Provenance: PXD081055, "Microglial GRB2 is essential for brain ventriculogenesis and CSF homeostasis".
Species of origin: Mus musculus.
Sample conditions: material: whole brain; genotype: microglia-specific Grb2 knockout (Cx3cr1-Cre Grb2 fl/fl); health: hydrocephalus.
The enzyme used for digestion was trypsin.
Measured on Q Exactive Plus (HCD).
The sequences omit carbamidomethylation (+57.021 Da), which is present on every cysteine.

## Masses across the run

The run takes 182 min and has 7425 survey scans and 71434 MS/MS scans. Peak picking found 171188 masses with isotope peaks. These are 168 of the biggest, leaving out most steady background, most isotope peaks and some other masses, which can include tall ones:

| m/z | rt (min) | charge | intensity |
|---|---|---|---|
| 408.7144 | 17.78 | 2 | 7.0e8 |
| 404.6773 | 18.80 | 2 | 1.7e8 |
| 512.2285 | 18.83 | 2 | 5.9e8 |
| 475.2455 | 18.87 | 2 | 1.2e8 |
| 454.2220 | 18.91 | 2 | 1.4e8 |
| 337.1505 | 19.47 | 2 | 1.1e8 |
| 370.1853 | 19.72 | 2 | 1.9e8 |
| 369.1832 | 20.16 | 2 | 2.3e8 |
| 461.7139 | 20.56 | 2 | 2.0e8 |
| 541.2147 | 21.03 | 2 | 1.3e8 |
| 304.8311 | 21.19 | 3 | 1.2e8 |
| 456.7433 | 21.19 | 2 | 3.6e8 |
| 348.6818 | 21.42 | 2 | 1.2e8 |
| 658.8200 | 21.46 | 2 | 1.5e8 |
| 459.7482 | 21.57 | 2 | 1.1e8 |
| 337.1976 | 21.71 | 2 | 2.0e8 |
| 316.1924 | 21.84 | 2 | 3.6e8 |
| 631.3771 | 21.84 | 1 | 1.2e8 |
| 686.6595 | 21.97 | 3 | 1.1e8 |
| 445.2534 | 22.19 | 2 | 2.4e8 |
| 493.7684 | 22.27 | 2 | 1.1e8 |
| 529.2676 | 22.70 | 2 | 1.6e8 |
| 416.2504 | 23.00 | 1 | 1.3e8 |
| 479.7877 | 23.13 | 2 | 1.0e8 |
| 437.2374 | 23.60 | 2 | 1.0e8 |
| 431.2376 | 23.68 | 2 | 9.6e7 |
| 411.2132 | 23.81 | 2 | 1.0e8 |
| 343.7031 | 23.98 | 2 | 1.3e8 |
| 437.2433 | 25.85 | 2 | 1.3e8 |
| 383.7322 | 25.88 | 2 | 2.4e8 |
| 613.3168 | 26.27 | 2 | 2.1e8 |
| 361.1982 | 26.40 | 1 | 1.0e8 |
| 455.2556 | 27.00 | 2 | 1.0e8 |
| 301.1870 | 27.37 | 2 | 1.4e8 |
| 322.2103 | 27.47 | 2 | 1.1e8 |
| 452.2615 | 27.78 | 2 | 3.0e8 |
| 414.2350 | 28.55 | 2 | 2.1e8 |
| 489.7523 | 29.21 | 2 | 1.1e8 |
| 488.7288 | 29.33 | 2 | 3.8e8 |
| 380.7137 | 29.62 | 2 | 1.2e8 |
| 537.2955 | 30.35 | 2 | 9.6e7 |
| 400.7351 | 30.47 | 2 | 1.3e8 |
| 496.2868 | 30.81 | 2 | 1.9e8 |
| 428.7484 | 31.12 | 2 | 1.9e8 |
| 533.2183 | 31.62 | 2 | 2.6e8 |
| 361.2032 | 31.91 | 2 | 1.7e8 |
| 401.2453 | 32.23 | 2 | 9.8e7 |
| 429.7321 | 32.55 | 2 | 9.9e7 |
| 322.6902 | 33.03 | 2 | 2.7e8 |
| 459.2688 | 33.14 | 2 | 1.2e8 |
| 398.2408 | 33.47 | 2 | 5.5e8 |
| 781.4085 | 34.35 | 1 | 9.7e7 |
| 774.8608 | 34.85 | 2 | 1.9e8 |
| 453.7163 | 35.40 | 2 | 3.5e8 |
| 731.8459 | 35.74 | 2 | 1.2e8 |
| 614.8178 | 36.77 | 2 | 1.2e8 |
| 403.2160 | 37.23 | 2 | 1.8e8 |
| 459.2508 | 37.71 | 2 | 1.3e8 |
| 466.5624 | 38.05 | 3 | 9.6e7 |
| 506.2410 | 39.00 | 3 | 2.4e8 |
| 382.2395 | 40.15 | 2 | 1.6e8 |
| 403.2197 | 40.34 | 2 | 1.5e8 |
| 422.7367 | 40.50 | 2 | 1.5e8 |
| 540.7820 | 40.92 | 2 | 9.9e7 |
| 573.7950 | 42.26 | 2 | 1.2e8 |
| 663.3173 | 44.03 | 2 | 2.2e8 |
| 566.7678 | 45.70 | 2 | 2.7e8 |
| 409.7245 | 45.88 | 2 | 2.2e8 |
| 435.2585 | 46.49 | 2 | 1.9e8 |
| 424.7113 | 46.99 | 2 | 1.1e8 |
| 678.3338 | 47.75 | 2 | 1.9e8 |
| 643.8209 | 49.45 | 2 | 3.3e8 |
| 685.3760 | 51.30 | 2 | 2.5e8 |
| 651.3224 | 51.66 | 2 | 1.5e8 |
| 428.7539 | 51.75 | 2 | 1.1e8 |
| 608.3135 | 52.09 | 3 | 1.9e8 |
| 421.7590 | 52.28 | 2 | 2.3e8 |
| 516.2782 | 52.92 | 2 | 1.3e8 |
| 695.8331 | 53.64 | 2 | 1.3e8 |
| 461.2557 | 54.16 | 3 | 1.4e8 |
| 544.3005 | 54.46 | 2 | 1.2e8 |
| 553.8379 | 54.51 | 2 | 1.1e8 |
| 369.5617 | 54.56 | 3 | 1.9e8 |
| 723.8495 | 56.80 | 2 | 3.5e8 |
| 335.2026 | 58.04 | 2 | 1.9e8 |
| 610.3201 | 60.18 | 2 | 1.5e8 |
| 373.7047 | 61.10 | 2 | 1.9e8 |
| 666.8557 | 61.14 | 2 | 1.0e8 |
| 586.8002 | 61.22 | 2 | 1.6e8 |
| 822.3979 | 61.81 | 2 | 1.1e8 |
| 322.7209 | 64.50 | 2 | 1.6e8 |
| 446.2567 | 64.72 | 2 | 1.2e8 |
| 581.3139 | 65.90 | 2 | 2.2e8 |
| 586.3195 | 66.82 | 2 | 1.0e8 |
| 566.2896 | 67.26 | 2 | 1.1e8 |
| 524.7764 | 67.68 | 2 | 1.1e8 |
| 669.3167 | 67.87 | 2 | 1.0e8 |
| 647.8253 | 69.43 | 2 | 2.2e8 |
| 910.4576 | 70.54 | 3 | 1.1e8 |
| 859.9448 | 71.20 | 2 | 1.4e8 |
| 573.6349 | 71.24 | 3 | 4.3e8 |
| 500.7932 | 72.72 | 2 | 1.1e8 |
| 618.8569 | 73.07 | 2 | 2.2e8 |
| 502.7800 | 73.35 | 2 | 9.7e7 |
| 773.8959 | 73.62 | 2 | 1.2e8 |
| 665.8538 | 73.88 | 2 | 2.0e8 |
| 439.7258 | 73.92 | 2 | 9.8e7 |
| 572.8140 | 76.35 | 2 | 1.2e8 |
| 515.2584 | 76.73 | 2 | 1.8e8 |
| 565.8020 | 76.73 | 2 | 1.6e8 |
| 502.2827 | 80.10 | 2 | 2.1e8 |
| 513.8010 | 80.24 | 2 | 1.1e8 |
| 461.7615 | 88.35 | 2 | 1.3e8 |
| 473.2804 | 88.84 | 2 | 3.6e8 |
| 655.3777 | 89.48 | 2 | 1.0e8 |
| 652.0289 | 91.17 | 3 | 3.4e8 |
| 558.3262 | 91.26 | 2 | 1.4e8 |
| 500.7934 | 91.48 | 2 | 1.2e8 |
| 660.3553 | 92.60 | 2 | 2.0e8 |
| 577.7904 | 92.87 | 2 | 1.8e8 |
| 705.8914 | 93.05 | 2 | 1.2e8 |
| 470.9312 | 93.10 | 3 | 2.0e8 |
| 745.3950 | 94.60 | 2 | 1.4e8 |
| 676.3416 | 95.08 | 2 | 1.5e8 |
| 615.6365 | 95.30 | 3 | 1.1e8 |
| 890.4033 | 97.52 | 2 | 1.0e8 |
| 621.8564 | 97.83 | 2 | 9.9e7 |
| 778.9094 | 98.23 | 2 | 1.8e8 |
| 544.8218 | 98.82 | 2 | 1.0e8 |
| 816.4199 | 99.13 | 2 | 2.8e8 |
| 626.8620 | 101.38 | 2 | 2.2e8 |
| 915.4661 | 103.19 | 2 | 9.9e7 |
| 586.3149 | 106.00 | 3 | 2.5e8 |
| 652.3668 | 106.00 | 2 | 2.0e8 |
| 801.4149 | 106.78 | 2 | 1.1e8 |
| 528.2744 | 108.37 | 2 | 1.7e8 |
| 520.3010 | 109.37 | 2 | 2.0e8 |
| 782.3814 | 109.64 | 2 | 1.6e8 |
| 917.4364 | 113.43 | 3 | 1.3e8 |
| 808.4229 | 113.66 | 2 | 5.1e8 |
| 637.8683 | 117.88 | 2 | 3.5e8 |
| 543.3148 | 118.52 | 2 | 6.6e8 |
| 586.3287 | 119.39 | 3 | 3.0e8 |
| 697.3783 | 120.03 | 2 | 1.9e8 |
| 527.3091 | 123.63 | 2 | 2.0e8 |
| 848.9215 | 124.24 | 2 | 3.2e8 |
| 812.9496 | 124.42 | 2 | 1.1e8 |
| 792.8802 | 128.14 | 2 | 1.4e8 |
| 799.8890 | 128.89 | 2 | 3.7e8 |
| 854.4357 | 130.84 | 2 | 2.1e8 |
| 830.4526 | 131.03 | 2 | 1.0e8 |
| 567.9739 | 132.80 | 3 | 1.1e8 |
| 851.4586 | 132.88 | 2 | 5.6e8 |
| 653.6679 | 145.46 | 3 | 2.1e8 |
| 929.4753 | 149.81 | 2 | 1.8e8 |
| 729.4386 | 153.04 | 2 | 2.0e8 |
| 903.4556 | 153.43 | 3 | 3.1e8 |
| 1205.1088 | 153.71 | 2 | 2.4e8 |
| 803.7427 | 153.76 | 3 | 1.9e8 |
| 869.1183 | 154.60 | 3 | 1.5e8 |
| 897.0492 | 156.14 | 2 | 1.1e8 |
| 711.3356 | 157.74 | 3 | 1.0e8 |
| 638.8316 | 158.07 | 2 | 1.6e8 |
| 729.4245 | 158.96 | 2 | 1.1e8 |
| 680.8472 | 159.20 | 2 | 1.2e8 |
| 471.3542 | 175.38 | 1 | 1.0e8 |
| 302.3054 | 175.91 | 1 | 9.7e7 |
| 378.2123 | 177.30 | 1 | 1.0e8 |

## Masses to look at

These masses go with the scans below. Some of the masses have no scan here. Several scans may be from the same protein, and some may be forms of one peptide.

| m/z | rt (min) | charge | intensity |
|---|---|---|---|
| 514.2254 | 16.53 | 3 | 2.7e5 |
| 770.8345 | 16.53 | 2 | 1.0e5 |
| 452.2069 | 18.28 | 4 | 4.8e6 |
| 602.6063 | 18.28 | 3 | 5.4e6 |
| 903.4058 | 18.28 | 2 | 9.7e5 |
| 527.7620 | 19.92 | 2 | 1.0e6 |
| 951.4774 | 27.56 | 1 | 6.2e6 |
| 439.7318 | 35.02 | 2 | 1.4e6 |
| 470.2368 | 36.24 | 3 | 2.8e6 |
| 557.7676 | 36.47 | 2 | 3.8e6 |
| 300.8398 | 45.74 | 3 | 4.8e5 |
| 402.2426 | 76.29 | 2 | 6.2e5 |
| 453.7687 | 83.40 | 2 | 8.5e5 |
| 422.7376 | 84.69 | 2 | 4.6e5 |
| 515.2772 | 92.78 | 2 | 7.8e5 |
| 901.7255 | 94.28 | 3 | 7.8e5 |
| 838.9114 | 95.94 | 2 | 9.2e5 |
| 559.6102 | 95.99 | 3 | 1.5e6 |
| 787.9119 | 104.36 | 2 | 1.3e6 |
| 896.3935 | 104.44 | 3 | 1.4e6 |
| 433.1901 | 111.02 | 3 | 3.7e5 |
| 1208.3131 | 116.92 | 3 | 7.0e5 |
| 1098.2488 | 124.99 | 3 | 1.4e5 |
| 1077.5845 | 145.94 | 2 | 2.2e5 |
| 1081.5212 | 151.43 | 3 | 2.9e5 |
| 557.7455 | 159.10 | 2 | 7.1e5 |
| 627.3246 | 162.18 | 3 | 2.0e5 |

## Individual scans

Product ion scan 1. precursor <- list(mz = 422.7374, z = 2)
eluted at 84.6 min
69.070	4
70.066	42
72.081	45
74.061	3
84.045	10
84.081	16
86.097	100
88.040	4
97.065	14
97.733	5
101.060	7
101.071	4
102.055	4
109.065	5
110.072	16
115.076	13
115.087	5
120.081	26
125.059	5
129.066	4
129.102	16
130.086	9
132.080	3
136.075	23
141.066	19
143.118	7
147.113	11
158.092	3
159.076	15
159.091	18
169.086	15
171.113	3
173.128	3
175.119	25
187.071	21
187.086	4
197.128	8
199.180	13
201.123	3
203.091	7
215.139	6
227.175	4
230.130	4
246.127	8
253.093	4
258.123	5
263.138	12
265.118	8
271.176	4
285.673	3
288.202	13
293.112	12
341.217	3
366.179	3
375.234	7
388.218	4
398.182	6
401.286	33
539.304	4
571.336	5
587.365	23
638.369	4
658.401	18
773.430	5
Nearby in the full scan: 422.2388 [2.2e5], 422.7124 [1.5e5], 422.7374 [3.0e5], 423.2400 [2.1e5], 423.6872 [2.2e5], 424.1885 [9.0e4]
What each peak is: 175.119: y1 +R | 288.202: y2 +L | 401.286: y3 +L | 587.365: y4 +W | 658.401: y5 +A | 773.430: y6 +D | 187.071: b2 +AD | 158.092: y1-NH3 | 271.176: y2-NH3 | 285.673: y4-NH3++ | 159.076: a2 | 86.097: immonium L/I | 88.040: immonium D | 159.091: immonium W
Rank 1: ADAWLLR (confidence 99%)

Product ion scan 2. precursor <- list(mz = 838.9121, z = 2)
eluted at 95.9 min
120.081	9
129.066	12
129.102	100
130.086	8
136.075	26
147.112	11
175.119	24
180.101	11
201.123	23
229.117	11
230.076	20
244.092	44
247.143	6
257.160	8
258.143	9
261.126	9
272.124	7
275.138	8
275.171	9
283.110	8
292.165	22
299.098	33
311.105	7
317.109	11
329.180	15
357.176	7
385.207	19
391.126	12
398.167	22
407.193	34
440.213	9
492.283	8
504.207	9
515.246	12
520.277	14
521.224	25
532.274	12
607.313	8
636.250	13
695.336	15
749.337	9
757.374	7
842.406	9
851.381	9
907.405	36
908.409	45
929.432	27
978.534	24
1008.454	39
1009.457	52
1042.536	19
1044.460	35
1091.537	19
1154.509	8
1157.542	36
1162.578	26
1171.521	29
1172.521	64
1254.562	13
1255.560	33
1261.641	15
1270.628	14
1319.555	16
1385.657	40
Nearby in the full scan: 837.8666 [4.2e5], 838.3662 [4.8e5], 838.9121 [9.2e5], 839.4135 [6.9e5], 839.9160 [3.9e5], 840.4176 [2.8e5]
What each peak is: 147.112: y1 +K | 275.171: y2 +Q | 532.274: y4 +QE | 695.336: y5 +Y | 842.406: y6 +F | 929.432: y7 +S | 1044.460: y8 +D | 1157.542: y9 +I | 1270.628: y10 +I | 1385.657: y11 +D | 757.374: y12++ +K | 292.165: b2 +YK | 407.193: b3 +D | 520.277: b4 +I | 129.102: y1-H2O | 130.086: y1-NH3 | 257.160: y2-H2O | 258.143: y2-NH3 | 515.246: y4-NH3 | 275.138: b2-NH3 | 492.283: a4 | 120.081: immonium F | 136.075: immonium Y
Rank 1: YKDIIDSFYQEQK (confidence 99%)
Probably mixed in: NDSVVAGGGAIEMELSK (2+, m/z 838.91): 230.076: b2 | 317.109: b3 | 607.313: y5 | 1091.537: y11 | 1162.578: y12 | 1261.641: y13

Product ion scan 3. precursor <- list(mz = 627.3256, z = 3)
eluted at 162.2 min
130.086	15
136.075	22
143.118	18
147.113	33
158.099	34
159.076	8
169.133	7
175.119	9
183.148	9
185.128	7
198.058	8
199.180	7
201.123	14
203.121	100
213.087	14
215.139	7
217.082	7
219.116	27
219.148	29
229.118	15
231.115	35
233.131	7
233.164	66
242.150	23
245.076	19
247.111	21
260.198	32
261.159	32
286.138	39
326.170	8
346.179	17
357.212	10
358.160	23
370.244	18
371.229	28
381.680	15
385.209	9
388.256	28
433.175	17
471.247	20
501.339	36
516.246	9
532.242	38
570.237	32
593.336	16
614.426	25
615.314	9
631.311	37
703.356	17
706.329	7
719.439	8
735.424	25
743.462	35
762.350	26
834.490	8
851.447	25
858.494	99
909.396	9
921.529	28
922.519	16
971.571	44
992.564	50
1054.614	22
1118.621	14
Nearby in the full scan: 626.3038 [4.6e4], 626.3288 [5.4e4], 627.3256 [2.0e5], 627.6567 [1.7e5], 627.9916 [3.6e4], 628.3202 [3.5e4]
What each peak is: 147.113: y1 +K | 260.198: y2 +L | 388.256: y3 +Q | 501.339: y4 +L | 614.426: y5 +L | 743.462: y6 +E | 858.494: y7 +D | 971.571: y8 +L | 1118.621: y9 +M(+15.99) | 247.111: b2 +M(+15.99)V | 346.179: b3 +V | 532.242: b5 +DA | 631.311: b6 +V | 762.350: b7 +M | 909.396: b8 +M(+15.99) | 130.086: y1-NH3 | 370.244: y3-H2O | 371.229: y3-NH3 | 1054.614: y9-CH4SO | 219.116: a2 | 286.138: internal VDA | 358.160: internal LDE | 385.209: internal VVDA | 471.247: internal LDEL
Rank 1: M(+15.99)VVDAVMM(+15.99)LDELLQLK (confidence 98%)

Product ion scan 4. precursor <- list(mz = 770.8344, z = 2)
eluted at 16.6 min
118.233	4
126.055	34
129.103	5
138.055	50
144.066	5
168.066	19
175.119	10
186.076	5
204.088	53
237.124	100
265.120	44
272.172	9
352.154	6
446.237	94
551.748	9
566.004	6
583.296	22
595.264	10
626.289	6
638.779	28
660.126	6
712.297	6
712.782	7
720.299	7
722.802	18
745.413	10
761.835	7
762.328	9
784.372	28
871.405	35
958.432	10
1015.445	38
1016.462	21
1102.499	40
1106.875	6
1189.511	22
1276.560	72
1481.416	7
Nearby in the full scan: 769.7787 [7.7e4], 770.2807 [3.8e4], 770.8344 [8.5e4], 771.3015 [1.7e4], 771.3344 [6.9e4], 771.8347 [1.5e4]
What each peak is: 175.119: y1 +R | 446.237: y4 +PSS | 583.296: y5 +H | 784.372: y8 +GGS | 871.405: y9 +S | 958.432: y10 +S | 1015.445: y11 +G | 1102.499: y12 +S | 551.748: y12++ | 1189.511: y13 +S | 595.264: y13++ | 1276.560: y14 +S | 638.779: y14++ | 720.299: y15++ +Y | 265.120: b2 +TY | 352.154: b3 +S | 237.124: a2 | 761.835: parent-H2O++ | 762.328: parent-NH3++
Rank 1: TYSSSGSSGGSHPSSR (confidence 99%)

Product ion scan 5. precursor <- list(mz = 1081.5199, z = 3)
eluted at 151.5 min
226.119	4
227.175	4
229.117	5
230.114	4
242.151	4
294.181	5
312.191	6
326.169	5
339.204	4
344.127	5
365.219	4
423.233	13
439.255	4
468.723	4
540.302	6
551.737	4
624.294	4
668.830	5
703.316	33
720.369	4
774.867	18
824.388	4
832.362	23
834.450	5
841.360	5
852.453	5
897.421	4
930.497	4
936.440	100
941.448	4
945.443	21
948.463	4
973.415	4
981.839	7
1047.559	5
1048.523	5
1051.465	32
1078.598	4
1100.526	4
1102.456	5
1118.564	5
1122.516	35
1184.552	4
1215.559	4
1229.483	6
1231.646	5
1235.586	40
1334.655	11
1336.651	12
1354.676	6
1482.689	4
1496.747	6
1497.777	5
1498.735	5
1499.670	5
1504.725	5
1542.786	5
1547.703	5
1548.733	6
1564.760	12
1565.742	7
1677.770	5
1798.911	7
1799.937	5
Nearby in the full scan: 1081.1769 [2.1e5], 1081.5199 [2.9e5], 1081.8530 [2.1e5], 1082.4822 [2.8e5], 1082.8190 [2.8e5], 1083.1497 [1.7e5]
What each peak is: 423.233: y3 +TFR | 936.440: y8 | 468.723: y8++ | 1051.465: y9 +D | 1235.586: y11 +LA | 1334.655: y12 +V | 1677.770: y15 +PDM | 229.117: b2 +ID | 326.169: b3 +P | 439.255: b4 +L | 540.302: b5 +T | 1564.760: b14 | 945.443: b17-H2O++ | 294.181: internal PLT-H2O | 312.191: internal PLT | 344.127: internal PDM
Rank 1: IDPLTLDGLHM(+15.99)LNDPDMVLADPATEDTFR isolated at M+1 (confidence 85%)

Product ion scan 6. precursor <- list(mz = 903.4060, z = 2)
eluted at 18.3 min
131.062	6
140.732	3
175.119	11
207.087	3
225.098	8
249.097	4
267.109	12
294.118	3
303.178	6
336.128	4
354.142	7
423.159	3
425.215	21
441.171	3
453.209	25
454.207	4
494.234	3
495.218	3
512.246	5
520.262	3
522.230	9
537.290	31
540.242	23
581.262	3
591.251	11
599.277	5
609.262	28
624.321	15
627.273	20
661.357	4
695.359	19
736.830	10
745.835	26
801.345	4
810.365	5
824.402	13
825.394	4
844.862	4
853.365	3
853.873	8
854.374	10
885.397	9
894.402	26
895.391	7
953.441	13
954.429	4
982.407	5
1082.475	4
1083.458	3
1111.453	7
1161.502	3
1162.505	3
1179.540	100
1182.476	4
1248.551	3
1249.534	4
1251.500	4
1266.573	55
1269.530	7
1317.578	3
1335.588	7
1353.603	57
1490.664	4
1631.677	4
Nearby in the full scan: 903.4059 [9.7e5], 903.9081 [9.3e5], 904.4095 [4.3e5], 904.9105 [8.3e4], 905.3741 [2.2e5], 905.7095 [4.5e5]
What each peak is: 175.119: y1 +R | 303.178: y2 +Q | 537.290: y4 +PH | 624.321: y5 +S | 695.359: y6 +A | 824.402: y7 +E | 953.441: y8 +E | 1179.540: y10 +PE | 1266.573: y11 +S | 1353.603: y12 +S | 1490.664: y13 +H | 745.835: y13++ | 853.873: y15++ +SE | 453.209: b4 | 540.242: b5 +S | 627.273: b6 +S | 853.365: b8 +PE | 982.407: b9 +E | 1111.453: b10 +E | 1269.530: b12 +AS | 520.262: y4-NH3 | 1162.505: y10-NH3 | 581.262: y10-H2O++ | 1248.551: y11-H2O | 1249.534: y11-NH3 | 1335.588: y12-H2O | 736.830: y13-H2O++ | 801.345: y14-H2O++ | 844.862: y15-H2O++ | 522.230: b5-H2O | 609.262: b6-H2O | 425.215: a4 | 512.246: a5 | 599.277: a6 | 1083.458: a10 | 894.402: parent-H2O++ | 207.087: internal HS-H2O | 225.098: internal HS | 249.097: internal EH-H2O | 267.109: internal EH | 336.128: internal SEH-H2O | 354.142: internal SEH | 441.171: internal SEHS | 854.374: y15++ iso1
Rank 1: VSEHSSPEEEASPHQR (confidence 99%)

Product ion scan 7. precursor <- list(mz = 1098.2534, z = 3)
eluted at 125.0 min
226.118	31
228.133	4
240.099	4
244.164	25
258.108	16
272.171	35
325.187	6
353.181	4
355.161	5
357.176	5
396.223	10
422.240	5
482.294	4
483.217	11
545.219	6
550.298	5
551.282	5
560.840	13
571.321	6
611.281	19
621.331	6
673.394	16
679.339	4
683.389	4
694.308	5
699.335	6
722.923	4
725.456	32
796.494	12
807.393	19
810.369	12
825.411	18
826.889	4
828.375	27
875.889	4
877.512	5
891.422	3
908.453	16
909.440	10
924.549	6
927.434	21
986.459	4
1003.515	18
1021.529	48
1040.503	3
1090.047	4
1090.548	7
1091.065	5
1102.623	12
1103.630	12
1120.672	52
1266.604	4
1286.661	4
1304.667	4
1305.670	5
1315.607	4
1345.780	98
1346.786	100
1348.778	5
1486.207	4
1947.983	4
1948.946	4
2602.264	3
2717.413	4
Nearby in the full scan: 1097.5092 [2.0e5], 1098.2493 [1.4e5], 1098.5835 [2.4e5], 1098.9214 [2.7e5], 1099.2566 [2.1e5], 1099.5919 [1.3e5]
What each peak is: 244.164: y2 +PK | 725.456: y7 | 796.494: y8 +A | 924.549: y9 +Q | 1120.672: y11 +PV | 560.840: y11++ | 1345.780: y13 +PQ | 673.394: y13++ | 722.923: y14++ +V | 422.240: b4 | 551.282: b5 +E | 679.339: b6 +Q | 807.393: b7 +Q | 908.453: b8 +T | 1021.529: b9 +L | 1304.667: b12 +PSV | 1947.983: b18 | 1103.630: y11-NH3 | 891.422: b8-NH3 | 1003.515: b9-H2O | 1286.661: b12-H2O | 226.118: internal PQ | 228.133: internal VQ | 240.099: internal QE-H2O | 258.108: internal QE | 325.187: internal VPQ | 355.161: internal PQE | 357.176: internal QEV | 396.223: internal PVQA | 482.294: internal PASLL | 483.217: internal PQEQ | 550.298: internal PQPVQ | 611.281: internal PQEQQ | 621.331: internal PQPVQA | 1305.670: b12 iso1 | 1346.786: y13 iso1
Rank 1: PVPQEQQTLPSVSAEQEVPQPVQAPASLLPK (confidence 90%)

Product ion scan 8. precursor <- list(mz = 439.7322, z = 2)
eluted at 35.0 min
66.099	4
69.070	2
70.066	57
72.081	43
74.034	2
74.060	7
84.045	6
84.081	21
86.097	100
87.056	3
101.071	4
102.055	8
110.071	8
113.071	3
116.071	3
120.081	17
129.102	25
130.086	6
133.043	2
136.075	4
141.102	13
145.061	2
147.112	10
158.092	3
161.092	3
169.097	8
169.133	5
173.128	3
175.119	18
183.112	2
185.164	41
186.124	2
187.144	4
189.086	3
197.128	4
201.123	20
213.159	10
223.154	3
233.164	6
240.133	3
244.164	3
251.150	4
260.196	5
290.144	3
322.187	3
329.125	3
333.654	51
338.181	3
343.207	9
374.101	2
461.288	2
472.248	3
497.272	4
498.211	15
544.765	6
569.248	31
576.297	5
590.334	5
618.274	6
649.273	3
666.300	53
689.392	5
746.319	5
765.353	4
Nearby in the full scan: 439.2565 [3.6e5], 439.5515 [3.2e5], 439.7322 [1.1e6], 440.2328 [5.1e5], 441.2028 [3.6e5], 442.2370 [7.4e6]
What each peak is: 175.119: y1 +R | 338.181: y2 +Y | 498.211: y3 +C | 569.248: y4 +A | 666.300: y5 +P | 333.654: y5++ | 213.159: b2 +VL | 158.092: y1-NH3 | 649.273: y5-NH3 | 185.164: a2 | 141.102: internal PA-CO | 169.097: internal PA | 329.125: internal PAC | 70.066: immonium P | 72.081: immonium V | 86.097: immonium L/I | 133.043: immonium C(cam) | 136.075: immonium Y
Rank 1: VLPACYR (confidence 98%)

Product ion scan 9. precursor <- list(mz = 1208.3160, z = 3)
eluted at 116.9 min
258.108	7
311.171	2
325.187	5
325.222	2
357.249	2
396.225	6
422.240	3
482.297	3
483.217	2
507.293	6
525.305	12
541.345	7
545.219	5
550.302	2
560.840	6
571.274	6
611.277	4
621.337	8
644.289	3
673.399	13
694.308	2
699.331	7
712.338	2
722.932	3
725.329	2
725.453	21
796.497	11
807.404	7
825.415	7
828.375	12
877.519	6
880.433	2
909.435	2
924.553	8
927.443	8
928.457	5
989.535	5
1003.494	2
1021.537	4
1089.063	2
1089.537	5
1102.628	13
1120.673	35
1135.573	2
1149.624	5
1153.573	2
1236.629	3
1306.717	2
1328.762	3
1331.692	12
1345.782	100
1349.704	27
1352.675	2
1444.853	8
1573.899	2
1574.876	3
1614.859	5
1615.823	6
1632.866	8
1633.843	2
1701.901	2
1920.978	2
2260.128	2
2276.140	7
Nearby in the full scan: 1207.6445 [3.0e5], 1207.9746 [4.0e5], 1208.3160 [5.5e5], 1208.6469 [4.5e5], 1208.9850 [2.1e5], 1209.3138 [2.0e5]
What each peak is: 357.249: y3 +LPK | 725.453: y7 | 796.497: y8 +A | 924.553: y9 +Q | 1120.673: y11 +PV | 560.840: y11++ | 1345.782: y13 +PQ | 673.399: y13++ | 1444.853: y14 +V | 722.932: y14++ | 1573.899: y15 +E | 525.305: b5 | 1135.573: b10 | 1236.629: b11 +T | 1349.704: b12 +L | 1632.866: b15 +PSV | 2276.140: b21 | 1328.762: y13-NH3 | 311.171: b3-H2O | 507.293: b5-H2O | 1331.692: b12-H2O | 1614.859: b15-H2O | 1615.823: b15-NH3 | 1701.901: b16-H2O | 258.108: internal QE | 325.187: internal VPQ | 325.222: internal KPV | 396.225: internal PVQA | 422.240: internal PVPQ | 482.297: internal PASLL | 483.217: internal PQEQ | 550.302: internal PQPVQ | 571.274: internal PSVSAE | 611.277: internal PQEQQ | 621.337: internal PQPVQA
Rank 1: EAKPVPQEQQTLPSVSAEQEVPQPVQAPASLLPK isolated at M+2 (confidence 90%)

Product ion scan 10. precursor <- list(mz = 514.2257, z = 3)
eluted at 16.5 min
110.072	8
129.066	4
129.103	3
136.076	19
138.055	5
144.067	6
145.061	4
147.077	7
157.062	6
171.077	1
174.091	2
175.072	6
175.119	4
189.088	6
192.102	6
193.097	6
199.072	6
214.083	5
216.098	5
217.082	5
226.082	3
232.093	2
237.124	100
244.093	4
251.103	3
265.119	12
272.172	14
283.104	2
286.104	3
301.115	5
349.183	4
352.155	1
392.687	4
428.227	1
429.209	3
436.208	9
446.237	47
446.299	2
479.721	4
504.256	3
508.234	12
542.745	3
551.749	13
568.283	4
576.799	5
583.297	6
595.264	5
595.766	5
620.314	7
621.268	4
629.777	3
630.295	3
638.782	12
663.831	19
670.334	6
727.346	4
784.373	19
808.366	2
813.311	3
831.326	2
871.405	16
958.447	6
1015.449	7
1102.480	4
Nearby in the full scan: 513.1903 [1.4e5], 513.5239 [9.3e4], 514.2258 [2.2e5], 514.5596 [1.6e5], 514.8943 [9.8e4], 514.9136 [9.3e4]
The same neutral mass as scan 4, at another charge and at about the same time. Recurring here: that scan's y8, y9, y10, y11, y12, y12++, y13++ and y14++.
What each peak is: 175.119: y1 +R | 349.183: y3 +SS | 446.237: y4 +P | 583.297: y5 +H | 670.334: y6 +S | 727.346: y7 +G | 784.373: y8 +G | 392.687: y8++ | 871.405: y9 +S | 436.208: y9++ | 958.447: y10 +S | 479.721: y10++ | 1015.449: y11 +G | 508.234: y11++ | 1102.480: y12 +S | 551.749: y12++ | 595.264: y13++ +S | 638.782: y14++ +S | 265.119: b2 +TY | 352.155: b3 +S | 428.227: y4-H2O | 429.209: y4-NH3 | 542.745: y12-H2O++ | 629.777: y14-H2O++ | 237.124: a2 | 145.061: internal SG | 147.077: internal SS-CO | 157.062: internal SS-H2O | 175.072: internal SS | 214.083: internal SSG-H2O | 232.093: internal SSG | 251.103: internal YS | 110.072: immonium H | 136.076: immonium Y | 595.766: y13++ iso1
Rank 1: TYSSSGSSGGSHPSSR (confidence 99%)

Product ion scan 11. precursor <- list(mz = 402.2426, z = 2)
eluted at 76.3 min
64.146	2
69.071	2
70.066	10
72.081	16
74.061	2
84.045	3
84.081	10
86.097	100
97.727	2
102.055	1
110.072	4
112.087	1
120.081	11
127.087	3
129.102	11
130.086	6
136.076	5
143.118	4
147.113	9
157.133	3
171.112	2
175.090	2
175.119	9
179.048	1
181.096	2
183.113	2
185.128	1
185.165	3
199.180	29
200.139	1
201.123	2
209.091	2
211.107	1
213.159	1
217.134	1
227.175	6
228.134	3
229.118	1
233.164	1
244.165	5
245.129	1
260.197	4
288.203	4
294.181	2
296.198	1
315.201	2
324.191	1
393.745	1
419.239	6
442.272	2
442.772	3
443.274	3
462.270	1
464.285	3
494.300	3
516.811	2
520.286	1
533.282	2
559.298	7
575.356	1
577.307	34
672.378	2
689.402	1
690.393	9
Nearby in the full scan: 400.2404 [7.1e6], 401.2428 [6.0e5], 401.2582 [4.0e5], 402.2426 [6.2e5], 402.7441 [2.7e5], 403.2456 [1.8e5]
What each peak is: 175.119: y1 +R | 419.239: y3 +PF | 520.286: y4 +T | 577.307: y5 +G | 690.393: y6 +L | 227.175: b2 +LL | 559.298: y5-H2O | 672.378: y6-H2O | 464.285: b5-H2O | 199.180: a2 | 143.118: internal LG-CO | 171.112: internal LG | 217.134: internal PF-CO | 245.129: internal PF | 70.066: immonium P | 74.061: immonium T | 86.097: immonium L/I | 112.087: immonium R-NH3 | 120.081: immonium F
Rank 1: LLGTPFR (confidence 95%)

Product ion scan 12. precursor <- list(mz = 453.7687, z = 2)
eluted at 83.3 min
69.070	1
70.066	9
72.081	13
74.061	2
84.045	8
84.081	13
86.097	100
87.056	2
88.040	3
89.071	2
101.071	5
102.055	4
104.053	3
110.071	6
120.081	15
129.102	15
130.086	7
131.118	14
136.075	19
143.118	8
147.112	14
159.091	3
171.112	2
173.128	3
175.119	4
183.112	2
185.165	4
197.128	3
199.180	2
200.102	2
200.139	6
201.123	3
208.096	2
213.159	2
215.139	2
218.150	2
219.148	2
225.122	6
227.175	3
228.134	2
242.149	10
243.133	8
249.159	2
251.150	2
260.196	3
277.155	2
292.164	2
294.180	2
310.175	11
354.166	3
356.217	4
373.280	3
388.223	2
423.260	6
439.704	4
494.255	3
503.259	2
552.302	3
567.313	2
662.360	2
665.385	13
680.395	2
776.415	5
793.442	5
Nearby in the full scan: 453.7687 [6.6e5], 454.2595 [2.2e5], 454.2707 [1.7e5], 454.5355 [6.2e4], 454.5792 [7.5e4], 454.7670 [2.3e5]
What each peak is: 147.112: y1 +K | 310.175: y2 +Y | 423.260: y3 +L | 552.302: y4 +E | 665.385: y5 +L | 793.442: y6 +Q | 242.149: b2 +LQ | 129.102: y1-H2O | 130.086: y1-NH3 | 292.164: y2-H2O | 776.415: y6-NH3 | 388.223: y6-H2O++ | 225.122: b2-NH3 | 215.139: internal LE-CO | 243.133: internal LE | 249.159: internal LY-CO | 277.155: internal LY | 356.217: internal LEL | 84.045: immonium E-H2O | 84.081: immonium K-NH3 | 86.097: immonium L/I | 101.071: immonium Q | 102.055: immonium E | 136.075: immonium Y
Rank 1: LQLELYK (confidence 99%)

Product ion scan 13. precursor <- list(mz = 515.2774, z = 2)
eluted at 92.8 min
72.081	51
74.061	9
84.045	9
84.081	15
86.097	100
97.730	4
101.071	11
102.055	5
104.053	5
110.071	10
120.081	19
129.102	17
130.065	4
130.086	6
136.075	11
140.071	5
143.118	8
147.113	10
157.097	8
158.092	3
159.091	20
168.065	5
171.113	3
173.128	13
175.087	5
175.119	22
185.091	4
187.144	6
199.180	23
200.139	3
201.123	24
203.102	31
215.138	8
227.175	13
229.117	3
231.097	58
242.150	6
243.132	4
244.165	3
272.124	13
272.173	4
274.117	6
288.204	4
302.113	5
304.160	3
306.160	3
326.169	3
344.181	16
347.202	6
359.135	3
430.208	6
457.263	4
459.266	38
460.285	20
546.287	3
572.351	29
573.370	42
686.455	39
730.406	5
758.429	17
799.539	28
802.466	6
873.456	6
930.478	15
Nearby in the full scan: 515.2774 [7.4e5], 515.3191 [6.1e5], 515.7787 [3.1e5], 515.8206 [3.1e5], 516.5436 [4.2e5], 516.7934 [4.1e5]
What each peak is: 175.119: y1 +R | 288.204: y2 +I | 459.266: y4 +GN | 572.351: y5 +L | 758.429: y6 +W | 873.456: y7 +D | 930.478: y8 +G | 157.097: b2 +VG | 272.124: b3 +D | 158.092: y1-NH3 | 129.102: a2 | 359.135: internal GDW | 72.081: immonium V | 86.097: immonium L/I | 159.091: immonium W
Rank 1: VGDWLGNIR (confidence 99%)
Probably mixed in: TEIIILATR (2+, m/z 515.32): 231.097: b2 | 344.181: b3 | 347.202: y3 | 457.263: b4 | 460.285: y4 | 573.370: y5 | 686.455: y6 | 799.539: y7

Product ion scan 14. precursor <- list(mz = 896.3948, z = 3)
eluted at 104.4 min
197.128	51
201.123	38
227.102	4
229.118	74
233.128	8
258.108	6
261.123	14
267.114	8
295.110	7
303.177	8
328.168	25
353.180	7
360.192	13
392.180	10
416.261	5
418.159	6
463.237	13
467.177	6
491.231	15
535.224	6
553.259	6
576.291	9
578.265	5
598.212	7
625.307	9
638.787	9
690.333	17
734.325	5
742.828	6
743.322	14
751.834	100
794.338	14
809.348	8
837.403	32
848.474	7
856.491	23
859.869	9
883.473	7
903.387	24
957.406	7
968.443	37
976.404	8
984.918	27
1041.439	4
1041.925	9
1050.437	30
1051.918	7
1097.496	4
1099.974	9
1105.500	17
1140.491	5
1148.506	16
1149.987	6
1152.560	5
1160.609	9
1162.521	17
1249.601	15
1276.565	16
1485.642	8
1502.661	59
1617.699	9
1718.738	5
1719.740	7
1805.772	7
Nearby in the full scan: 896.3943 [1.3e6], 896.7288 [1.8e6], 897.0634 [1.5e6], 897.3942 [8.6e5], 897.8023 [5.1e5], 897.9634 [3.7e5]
What each peak is: 303.177: y2 +QR | 416.261: y3 +I | 576.291: y4 +C | 690.333: y5 +N | 837.403: y6 +F | 968.443: y7 +M | 1105.500: y8 +H | 553.259: y8++ | 1162.521: y9 +G | 1276.565: y10 +N | 638.787: y10++ | 1502.661: y12 +PE | 751.834: y12++ | 1617.699: y13 +D | 809.348: y13++ | 1718.738: y14 +T | 859.869: y14++ | 1805.772: y15 +S | 903.387: y15++ | 984.918: y16++ +Y | 1050.437: y17++ +M | 1099.974: y18++ +V | 1148.506: y19++ +P | 229.118: b2 +VE | 392.180: b3 +Y | 1719.740: b15 | 1485.642: y12-NH3 | 742.828: y12-H2O++ | 743.322: y12-NH3++ | 976.404: y16-NH3++ | 1041.439: y17-H2O++ | 1041.925: y17-NH3++ | 201.123: a2 | 197.128: internal PV | 227.102: internal PE | 233.128: internal YP-CO | 261.123: internal YP | 267.114: internal MY-CO | 295.110: internal MY | 328.168: internal PVM | 360.192: internal YPV | 467.177: internal YSTD | 491.231: internal YPVM | 535.224: internal PENGH | 578.265: internal PVMYS
Rank 1: VEYPVMYSTDPENGHMFNCIQR (confidence 99%)

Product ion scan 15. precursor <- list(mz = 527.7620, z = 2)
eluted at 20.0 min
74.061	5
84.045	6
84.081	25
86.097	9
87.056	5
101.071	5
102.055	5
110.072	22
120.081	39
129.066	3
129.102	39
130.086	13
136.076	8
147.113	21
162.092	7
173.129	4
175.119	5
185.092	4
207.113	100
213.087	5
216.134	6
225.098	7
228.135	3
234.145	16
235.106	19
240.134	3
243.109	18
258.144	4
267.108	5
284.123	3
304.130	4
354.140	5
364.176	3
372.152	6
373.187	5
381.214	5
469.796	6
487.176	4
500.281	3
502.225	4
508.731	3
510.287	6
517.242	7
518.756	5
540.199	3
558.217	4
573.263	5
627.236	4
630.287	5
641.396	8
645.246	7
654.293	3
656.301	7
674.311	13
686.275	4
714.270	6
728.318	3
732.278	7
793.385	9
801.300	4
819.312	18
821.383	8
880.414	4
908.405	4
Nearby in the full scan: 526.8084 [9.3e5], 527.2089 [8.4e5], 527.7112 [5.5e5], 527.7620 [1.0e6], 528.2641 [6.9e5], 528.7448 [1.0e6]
What each peak is: 147.113: y1 +K | 234.145: y2 +S | 381.214: y3 +F | 373.187: b3 +RTD | 502.225: b4 +E | 573.263: b5 +A | 674.311: b6 +T | 821.383: b7 +F | 908.405: b8 +S | 129.102: y1-H2O | 130.086: y1-NH3 | 216.134: y2-H2O | 656.301: b6-H2O | 793.385: a7 | 880.414: a8 | 518.756: parent-H2O++ | 74.061: immonium T | 84.045: immonium E-H2O | 84.081: immonium K-NH3 | 102.055: immonium E | 120.081: immonium F
Rank 1: RTDEATFSK (confidence 99%)
Probably mixed in: SFSSSADEHS (2+, m/z 527.21): 235.106: b2 | 243.109: y2 | 372.152: y3 | 487.176: y4 | 558.217: y5 | 645.246: y6 | 732.278: y7 | 819.312: y8

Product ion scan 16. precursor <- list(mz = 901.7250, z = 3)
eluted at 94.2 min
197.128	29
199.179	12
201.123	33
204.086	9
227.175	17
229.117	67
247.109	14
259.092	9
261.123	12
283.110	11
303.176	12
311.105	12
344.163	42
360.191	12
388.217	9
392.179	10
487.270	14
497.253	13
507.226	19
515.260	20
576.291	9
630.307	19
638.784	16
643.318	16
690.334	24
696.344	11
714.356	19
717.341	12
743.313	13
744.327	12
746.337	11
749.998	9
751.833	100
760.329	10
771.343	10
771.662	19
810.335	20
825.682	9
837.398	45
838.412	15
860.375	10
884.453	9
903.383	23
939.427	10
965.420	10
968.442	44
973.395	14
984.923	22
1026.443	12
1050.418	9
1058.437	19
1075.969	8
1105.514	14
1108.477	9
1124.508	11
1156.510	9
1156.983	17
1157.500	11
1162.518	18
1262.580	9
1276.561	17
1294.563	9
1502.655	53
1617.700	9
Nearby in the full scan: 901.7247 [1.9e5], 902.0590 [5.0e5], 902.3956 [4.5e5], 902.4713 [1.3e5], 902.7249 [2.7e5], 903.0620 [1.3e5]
Against scan 14, the neutral mass is about 15.99 Da heavier. Shared peaks include scan 14's y9, y10, y10++, y12, y12++, y13, y15++ and y16++. Moved by the same mass, divided by the ion's charge: that scan's y17++ to 1058.437.
What each peak is: 303.176: y2 +QR | 576.291: y4 +CI | 690.334: y5 +N | 837.398: y6 +F | 968.442: y7 +M | 1162.518: y9 +GH | 1276.561: y10 +N | 638.784: y10++ | 1502.655: y12 +PE | 751.833: y12++ | 1617.700: y13 +D | 903.383: y15++ +ST | 984.923: y16++ +Y | 1058.437: y17++ +M(+15.99) | 825.682: y20+++ +YPV | 229.117: b2 +VE | 392.179: b3 +Y | 743.313: y12-NH3++ | 201.123: a2 | 197.128: internal PV | 247.109: internal VM(+15.99) | 261.123: internal YP | 283.110: internal M(+15.99)Y-CO | 311.105: internal M(+15.99)Y | 344.163: internal PVM(+15.99) | 360.191: internal YPV | 507.226: internal YPVM(+15.99)
Rank 1: VEYPVM(+15.99)YSTDPENGHMFNCIQR (confidence 99%)

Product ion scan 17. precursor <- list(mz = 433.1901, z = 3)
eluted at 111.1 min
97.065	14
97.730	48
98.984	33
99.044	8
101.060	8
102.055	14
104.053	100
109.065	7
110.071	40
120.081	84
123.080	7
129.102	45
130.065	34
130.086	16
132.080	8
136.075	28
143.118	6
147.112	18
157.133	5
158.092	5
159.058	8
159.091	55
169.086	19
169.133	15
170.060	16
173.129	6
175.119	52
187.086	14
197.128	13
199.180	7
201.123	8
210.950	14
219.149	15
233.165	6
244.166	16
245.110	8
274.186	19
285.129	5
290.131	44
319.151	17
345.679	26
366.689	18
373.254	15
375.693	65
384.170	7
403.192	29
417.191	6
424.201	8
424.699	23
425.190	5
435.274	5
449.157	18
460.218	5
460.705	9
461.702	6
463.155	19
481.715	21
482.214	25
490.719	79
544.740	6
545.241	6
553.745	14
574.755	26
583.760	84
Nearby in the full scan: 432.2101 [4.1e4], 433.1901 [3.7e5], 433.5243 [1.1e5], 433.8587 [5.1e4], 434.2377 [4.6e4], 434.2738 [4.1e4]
What each peak is: 175.119: y1 +R | 274.186: y2 +V | 373.254: y3 +V | 319.151: y5++ +PE(+37.95) | 375.693: y6++ +L | 490.719: y8++ +DD | 583.760: y9++ +W | 158.092: y1-NH3 | 366.689: y6-H2O++ | 424.201: y7-H2O++ | 481.715: y8-H2O++ | 574.755: y9-H2O++ | 290.131: a2 | 104.053: immonium M | 159.091: immonium W | 482.214: y8-H2O++ iso1
Rank 1: MWDDLPEVVR plus a calcium ion in place of two protons (+37.947 Da), site not determined (confidence 90%)

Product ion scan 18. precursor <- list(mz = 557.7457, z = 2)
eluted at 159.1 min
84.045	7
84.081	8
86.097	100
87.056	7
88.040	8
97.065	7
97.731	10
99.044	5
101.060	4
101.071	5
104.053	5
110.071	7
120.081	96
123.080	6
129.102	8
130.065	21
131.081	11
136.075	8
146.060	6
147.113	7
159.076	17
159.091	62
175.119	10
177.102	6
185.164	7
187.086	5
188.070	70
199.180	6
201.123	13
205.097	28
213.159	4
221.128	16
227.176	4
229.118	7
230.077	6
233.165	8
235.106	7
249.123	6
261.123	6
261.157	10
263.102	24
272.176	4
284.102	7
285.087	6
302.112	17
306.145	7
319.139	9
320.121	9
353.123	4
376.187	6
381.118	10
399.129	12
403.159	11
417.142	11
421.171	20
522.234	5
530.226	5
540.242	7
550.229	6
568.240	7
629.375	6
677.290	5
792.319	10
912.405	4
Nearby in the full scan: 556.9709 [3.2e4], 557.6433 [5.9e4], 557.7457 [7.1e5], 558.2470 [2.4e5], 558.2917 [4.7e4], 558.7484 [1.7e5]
What each peak is: 205.097: y1 +W | 319.139: y2 +N | 159.076: b2 +TG | 306.145: b3 +F | 421.171: b4 +D | 568.240: b5 +F | 187.086: y1-H2O | 302.112: y2-NH3 | 417.142: y3-NH3 | 530.226: y4-NH3 | 677.290: y5-NH3 | 792.319: y6-NH3 | 403.159: b4-H2O | 550.229: b5-H2O | 131.081: a2 | 540.242: a5 | 201.123: internal LD-CO | 229.118: internal LD | 230.077: internal DN | 233.165: internal FL-CO | 235.106: internal FD-CO | 261.157: internal FL | 263.102: internal FD | 320.121: internal GFD | 376.187: internal DFL | 86.097: immonium L/I | 87.056: immonium N | 88.040: immonium D | 120.081: immonium F | 159.091: immonium W
Rank 1: TGFDFLDNW (confidence 99%)

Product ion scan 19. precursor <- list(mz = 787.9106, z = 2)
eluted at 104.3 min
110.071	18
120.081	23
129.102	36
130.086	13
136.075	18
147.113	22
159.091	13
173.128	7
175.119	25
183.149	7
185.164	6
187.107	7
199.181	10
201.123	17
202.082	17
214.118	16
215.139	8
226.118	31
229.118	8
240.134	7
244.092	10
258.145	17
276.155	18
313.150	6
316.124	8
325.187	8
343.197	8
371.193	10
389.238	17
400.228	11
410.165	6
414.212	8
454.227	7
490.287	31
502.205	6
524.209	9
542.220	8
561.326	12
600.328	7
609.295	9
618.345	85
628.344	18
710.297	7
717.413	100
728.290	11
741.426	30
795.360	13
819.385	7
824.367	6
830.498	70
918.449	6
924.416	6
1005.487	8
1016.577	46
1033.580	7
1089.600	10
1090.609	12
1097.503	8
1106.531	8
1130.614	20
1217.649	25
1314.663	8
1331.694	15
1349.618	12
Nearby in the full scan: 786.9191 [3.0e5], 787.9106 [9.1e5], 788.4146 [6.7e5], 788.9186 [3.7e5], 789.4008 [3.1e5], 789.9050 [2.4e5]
What each peak is: 147.113: y1 +K | 276.155: y2 +E | 389.238: y3 +L | 490.287: y4 +T | 561.326: y5 +A | 618.345: y6 +G | 717.413: y7 +V | 830.498: y8 +I | 1016.577: y9 +W | 1130.614: y10 +N | 1217.649: y11 +S | 1331.694: y12 +N | 129.102: y1-H2O | 130.086: y1-NH3 | 258.145: y2-H2O | 600.328: y6-H2O | 1314.663: y12-NH3 | 226.118: b3-H2O | 542.220: b6-NH3 | 187.107: internal SV | 202.082: internal NS | 214.118: internal VN | 215.139: internal TL | 316.124: internal NSN | 343.197: internal GATL | 414.212: internal NWI | 502.205: internal NSNW | 159.091: immonium W
Rank 1: GSVNSNWIVGATLEK (confidence 99%)

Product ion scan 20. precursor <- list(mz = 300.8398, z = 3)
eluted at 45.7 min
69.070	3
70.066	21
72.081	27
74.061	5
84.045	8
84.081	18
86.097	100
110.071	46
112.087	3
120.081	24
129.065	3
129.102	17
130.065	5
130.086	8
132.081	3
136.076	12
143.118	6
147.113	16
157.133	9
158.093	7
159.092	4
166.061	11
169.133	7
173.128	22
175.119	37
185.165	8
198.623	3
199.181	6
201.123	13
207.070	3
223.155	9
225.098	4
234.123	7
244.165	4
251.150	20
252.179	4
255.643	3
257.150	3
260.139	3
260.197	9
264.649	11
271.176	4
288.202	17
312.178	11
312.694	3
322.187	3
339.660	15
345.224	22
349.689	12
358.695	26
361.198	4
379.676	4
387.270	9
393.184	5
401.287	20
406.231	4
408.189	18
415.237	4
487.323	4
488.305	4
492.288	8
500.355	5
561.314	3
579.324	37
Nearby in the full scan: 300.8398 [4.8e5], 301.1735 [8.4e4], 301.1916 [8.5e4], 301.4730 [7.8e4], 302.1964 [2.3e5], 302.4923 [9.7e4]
What each peak is: 175.119: y1 +R | 288.202: y2 +I | 345.224: y3 +G | 492.288: y4 +F | 579.324: y5 +S | 358.695: y6++ +H | 415.237: y7++ +L | 322.187: b3 +ALH | 158.093: y1-NH3 | 271.176: y2-NH3 | 561.314: y5-H2O | 349.689: y6-H2O++ | 406.231: y7-H2O++ | 157.133: a2 | 223.155: internal LH-CO | 225.098: internal HS | 251.150: internal LH | 86.097: immonium L/I | 110.071: immonium H | 112.087: immonium R-NH3 | 120.081: immonium F
Rank 1: ALHSFGIR (confidence 99%)

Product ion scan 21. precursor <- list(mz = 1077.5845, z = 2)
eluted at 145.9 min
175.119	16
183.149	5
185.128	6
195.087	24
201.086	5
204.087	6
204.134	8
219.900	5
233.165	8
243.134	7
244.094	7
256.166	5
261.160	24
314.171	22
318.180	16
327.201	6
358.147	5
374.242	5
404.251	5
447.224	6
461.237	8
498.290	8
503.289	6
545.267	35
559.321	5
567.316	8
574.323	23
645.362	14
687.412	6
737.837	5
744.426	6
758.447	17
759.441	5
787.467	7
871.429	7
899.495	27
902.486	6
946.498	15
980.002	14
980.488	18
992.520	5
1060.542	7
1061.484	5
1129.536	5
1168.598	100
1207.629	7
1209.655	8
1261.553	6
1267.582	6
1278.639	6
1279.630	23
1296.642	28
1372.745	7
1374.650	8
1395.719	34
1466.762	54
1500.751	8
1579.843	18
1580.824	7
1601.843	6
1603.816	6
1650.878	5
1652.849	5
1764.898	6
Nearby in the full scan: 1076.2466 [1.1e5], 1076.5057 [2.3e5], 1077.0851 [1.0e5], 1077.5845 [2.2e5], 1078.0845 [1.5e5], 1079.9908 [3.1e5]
What each peak is: 175.119: y1 +R | 545.267: y5 | 899.495: y8 +QLL | 1168.598: y11 +PGD | 1296.642: y12 +Q | 1395.719: y13 +V | 1466.762: y14 +A | 1579.843: y15 +I | 1650.878: y16 +A | 261.160: b2 +FI | 374.242: b3 +L | 503.289: b4 +E | 574.323: b5 +A | 687.412: b6 +I | 758.447: b7 +A | 1278.639: y12-H2O | 1279.630: y12-NH3 | 233.165: a2 | 185.128: internal AI | 201.086: internal EA | 243.134: internal LE | 244.094: internal DQ | 256.166: internal AIA | 314.171: internal LEA
Rank 1: FILEAIAVQPGDQLLGPESR isolated at M+1 (confidence 99%)

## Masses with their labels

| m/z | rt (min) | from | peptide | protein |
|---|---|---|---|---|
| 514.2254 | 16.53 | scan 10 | TYSSSGSSGGSHPSSR | Abi2 |
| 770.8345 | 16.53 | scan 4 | TYSSSGSSGGSHPSSR | Abi2 |
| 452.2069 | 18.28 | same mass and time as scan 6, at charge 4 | VSEHSSPEEEASPHQR | Ppp1r1b |
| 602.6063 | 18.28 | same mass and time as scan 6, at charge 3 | VSEHSSPEEEASPHQR | Ppp1r1b |
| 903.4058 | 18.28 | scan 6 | VSEHSSPEEEASPHQR | Ppp1r1b |
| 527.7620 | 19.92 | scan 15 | RTDEATFSK | Agk |
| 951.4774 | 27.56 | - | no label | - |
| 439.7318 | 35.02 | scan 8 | VLPACYR | Uncharacterized protein C1orf198 homolog (Q8C3W1) |
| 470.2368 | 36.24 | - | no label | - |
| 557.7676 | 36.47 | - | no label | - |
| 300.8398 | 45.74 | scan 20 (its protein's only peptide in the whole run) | ALHSFGIR | Tbcel (rests on one peptide) |
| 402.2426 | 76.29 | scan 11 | LLGTPFR | Htt (or a close relative) |
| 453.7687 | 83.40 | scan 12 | LQLELYK | Htt |
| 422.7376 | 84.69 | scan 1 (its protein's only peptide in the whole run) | ADAWLLR | Tmem160 (rests on one peptide) |
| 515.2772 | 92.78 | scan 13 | VGDWLGNIR | Htt |
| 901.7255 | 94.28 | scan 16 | VEYPVM(+15.99)YSTDPENGHMFNCIQR | Mgst3 |
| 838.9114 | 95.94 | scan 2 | YKDIIDSFYQEQK | Acsbg1 |
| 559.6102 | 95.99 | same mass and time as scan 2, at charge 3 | YKDIIDSFYQEQK | Acsbg1 |
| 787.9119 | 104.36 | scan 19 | GSVNSNWIVGATLEK | Tomm40 |
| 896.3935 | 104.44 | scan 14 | VEYPVMYSTDPENGHMFNCIQR | Mgst3 |
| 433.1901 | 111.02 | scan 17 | MWDDLPEVVR, carrying a calcium ion in place of two protons (+37.947 Da) at an undetermined site | Bdh1 |
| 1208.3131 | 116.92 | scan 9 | EAKPVPQEQQTLPSVSAEQEVPQPVQAPASLLPK isolated at M+2 | Uncharacterized protein C1orf198 homolog (Q8C3W1) |
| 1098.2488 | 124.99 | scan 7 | PVPQEQQTLPSVSAEQEVPQPVQAPASLLPK | Uncharacterized protein C1orf198 homolog (Q8C3W1) |
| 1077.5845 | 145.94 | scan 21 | FILEAIAVQPGDQLLGPESR isolated at M+1 | Htt |
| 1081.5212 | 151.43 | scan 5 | IDPLTLDGLHM(+15.99)LNDPDMVLADPATEDTFR isolated at M+1 | Crtc1 |
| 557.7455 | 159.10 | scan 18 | TGFDFLDNW | Uncharacterized protein C1orf198 homolog (Q8C3W1) |
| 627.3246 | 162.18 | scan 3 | M(+15.99)VVDAVMM(+15.99)LDELLQLK | Cct7 |

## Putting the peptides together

- Scans 7, 8, 9 and 18: 4 peptides of Uncharacterized protein C1orf198 homolog (Q8C3W1). These scans cover residues 224-230, 239-272 and 314-322 of its 322 residues.
- Scans 11, 12, 13 and 21: 4 peptides of Huntingtin (Htt, P42859). These scans cover residues 145-151, 767-775, 1975-1981 and 2292-2311 of its 3119 residues. 1 of the peptides could also come from a close relative.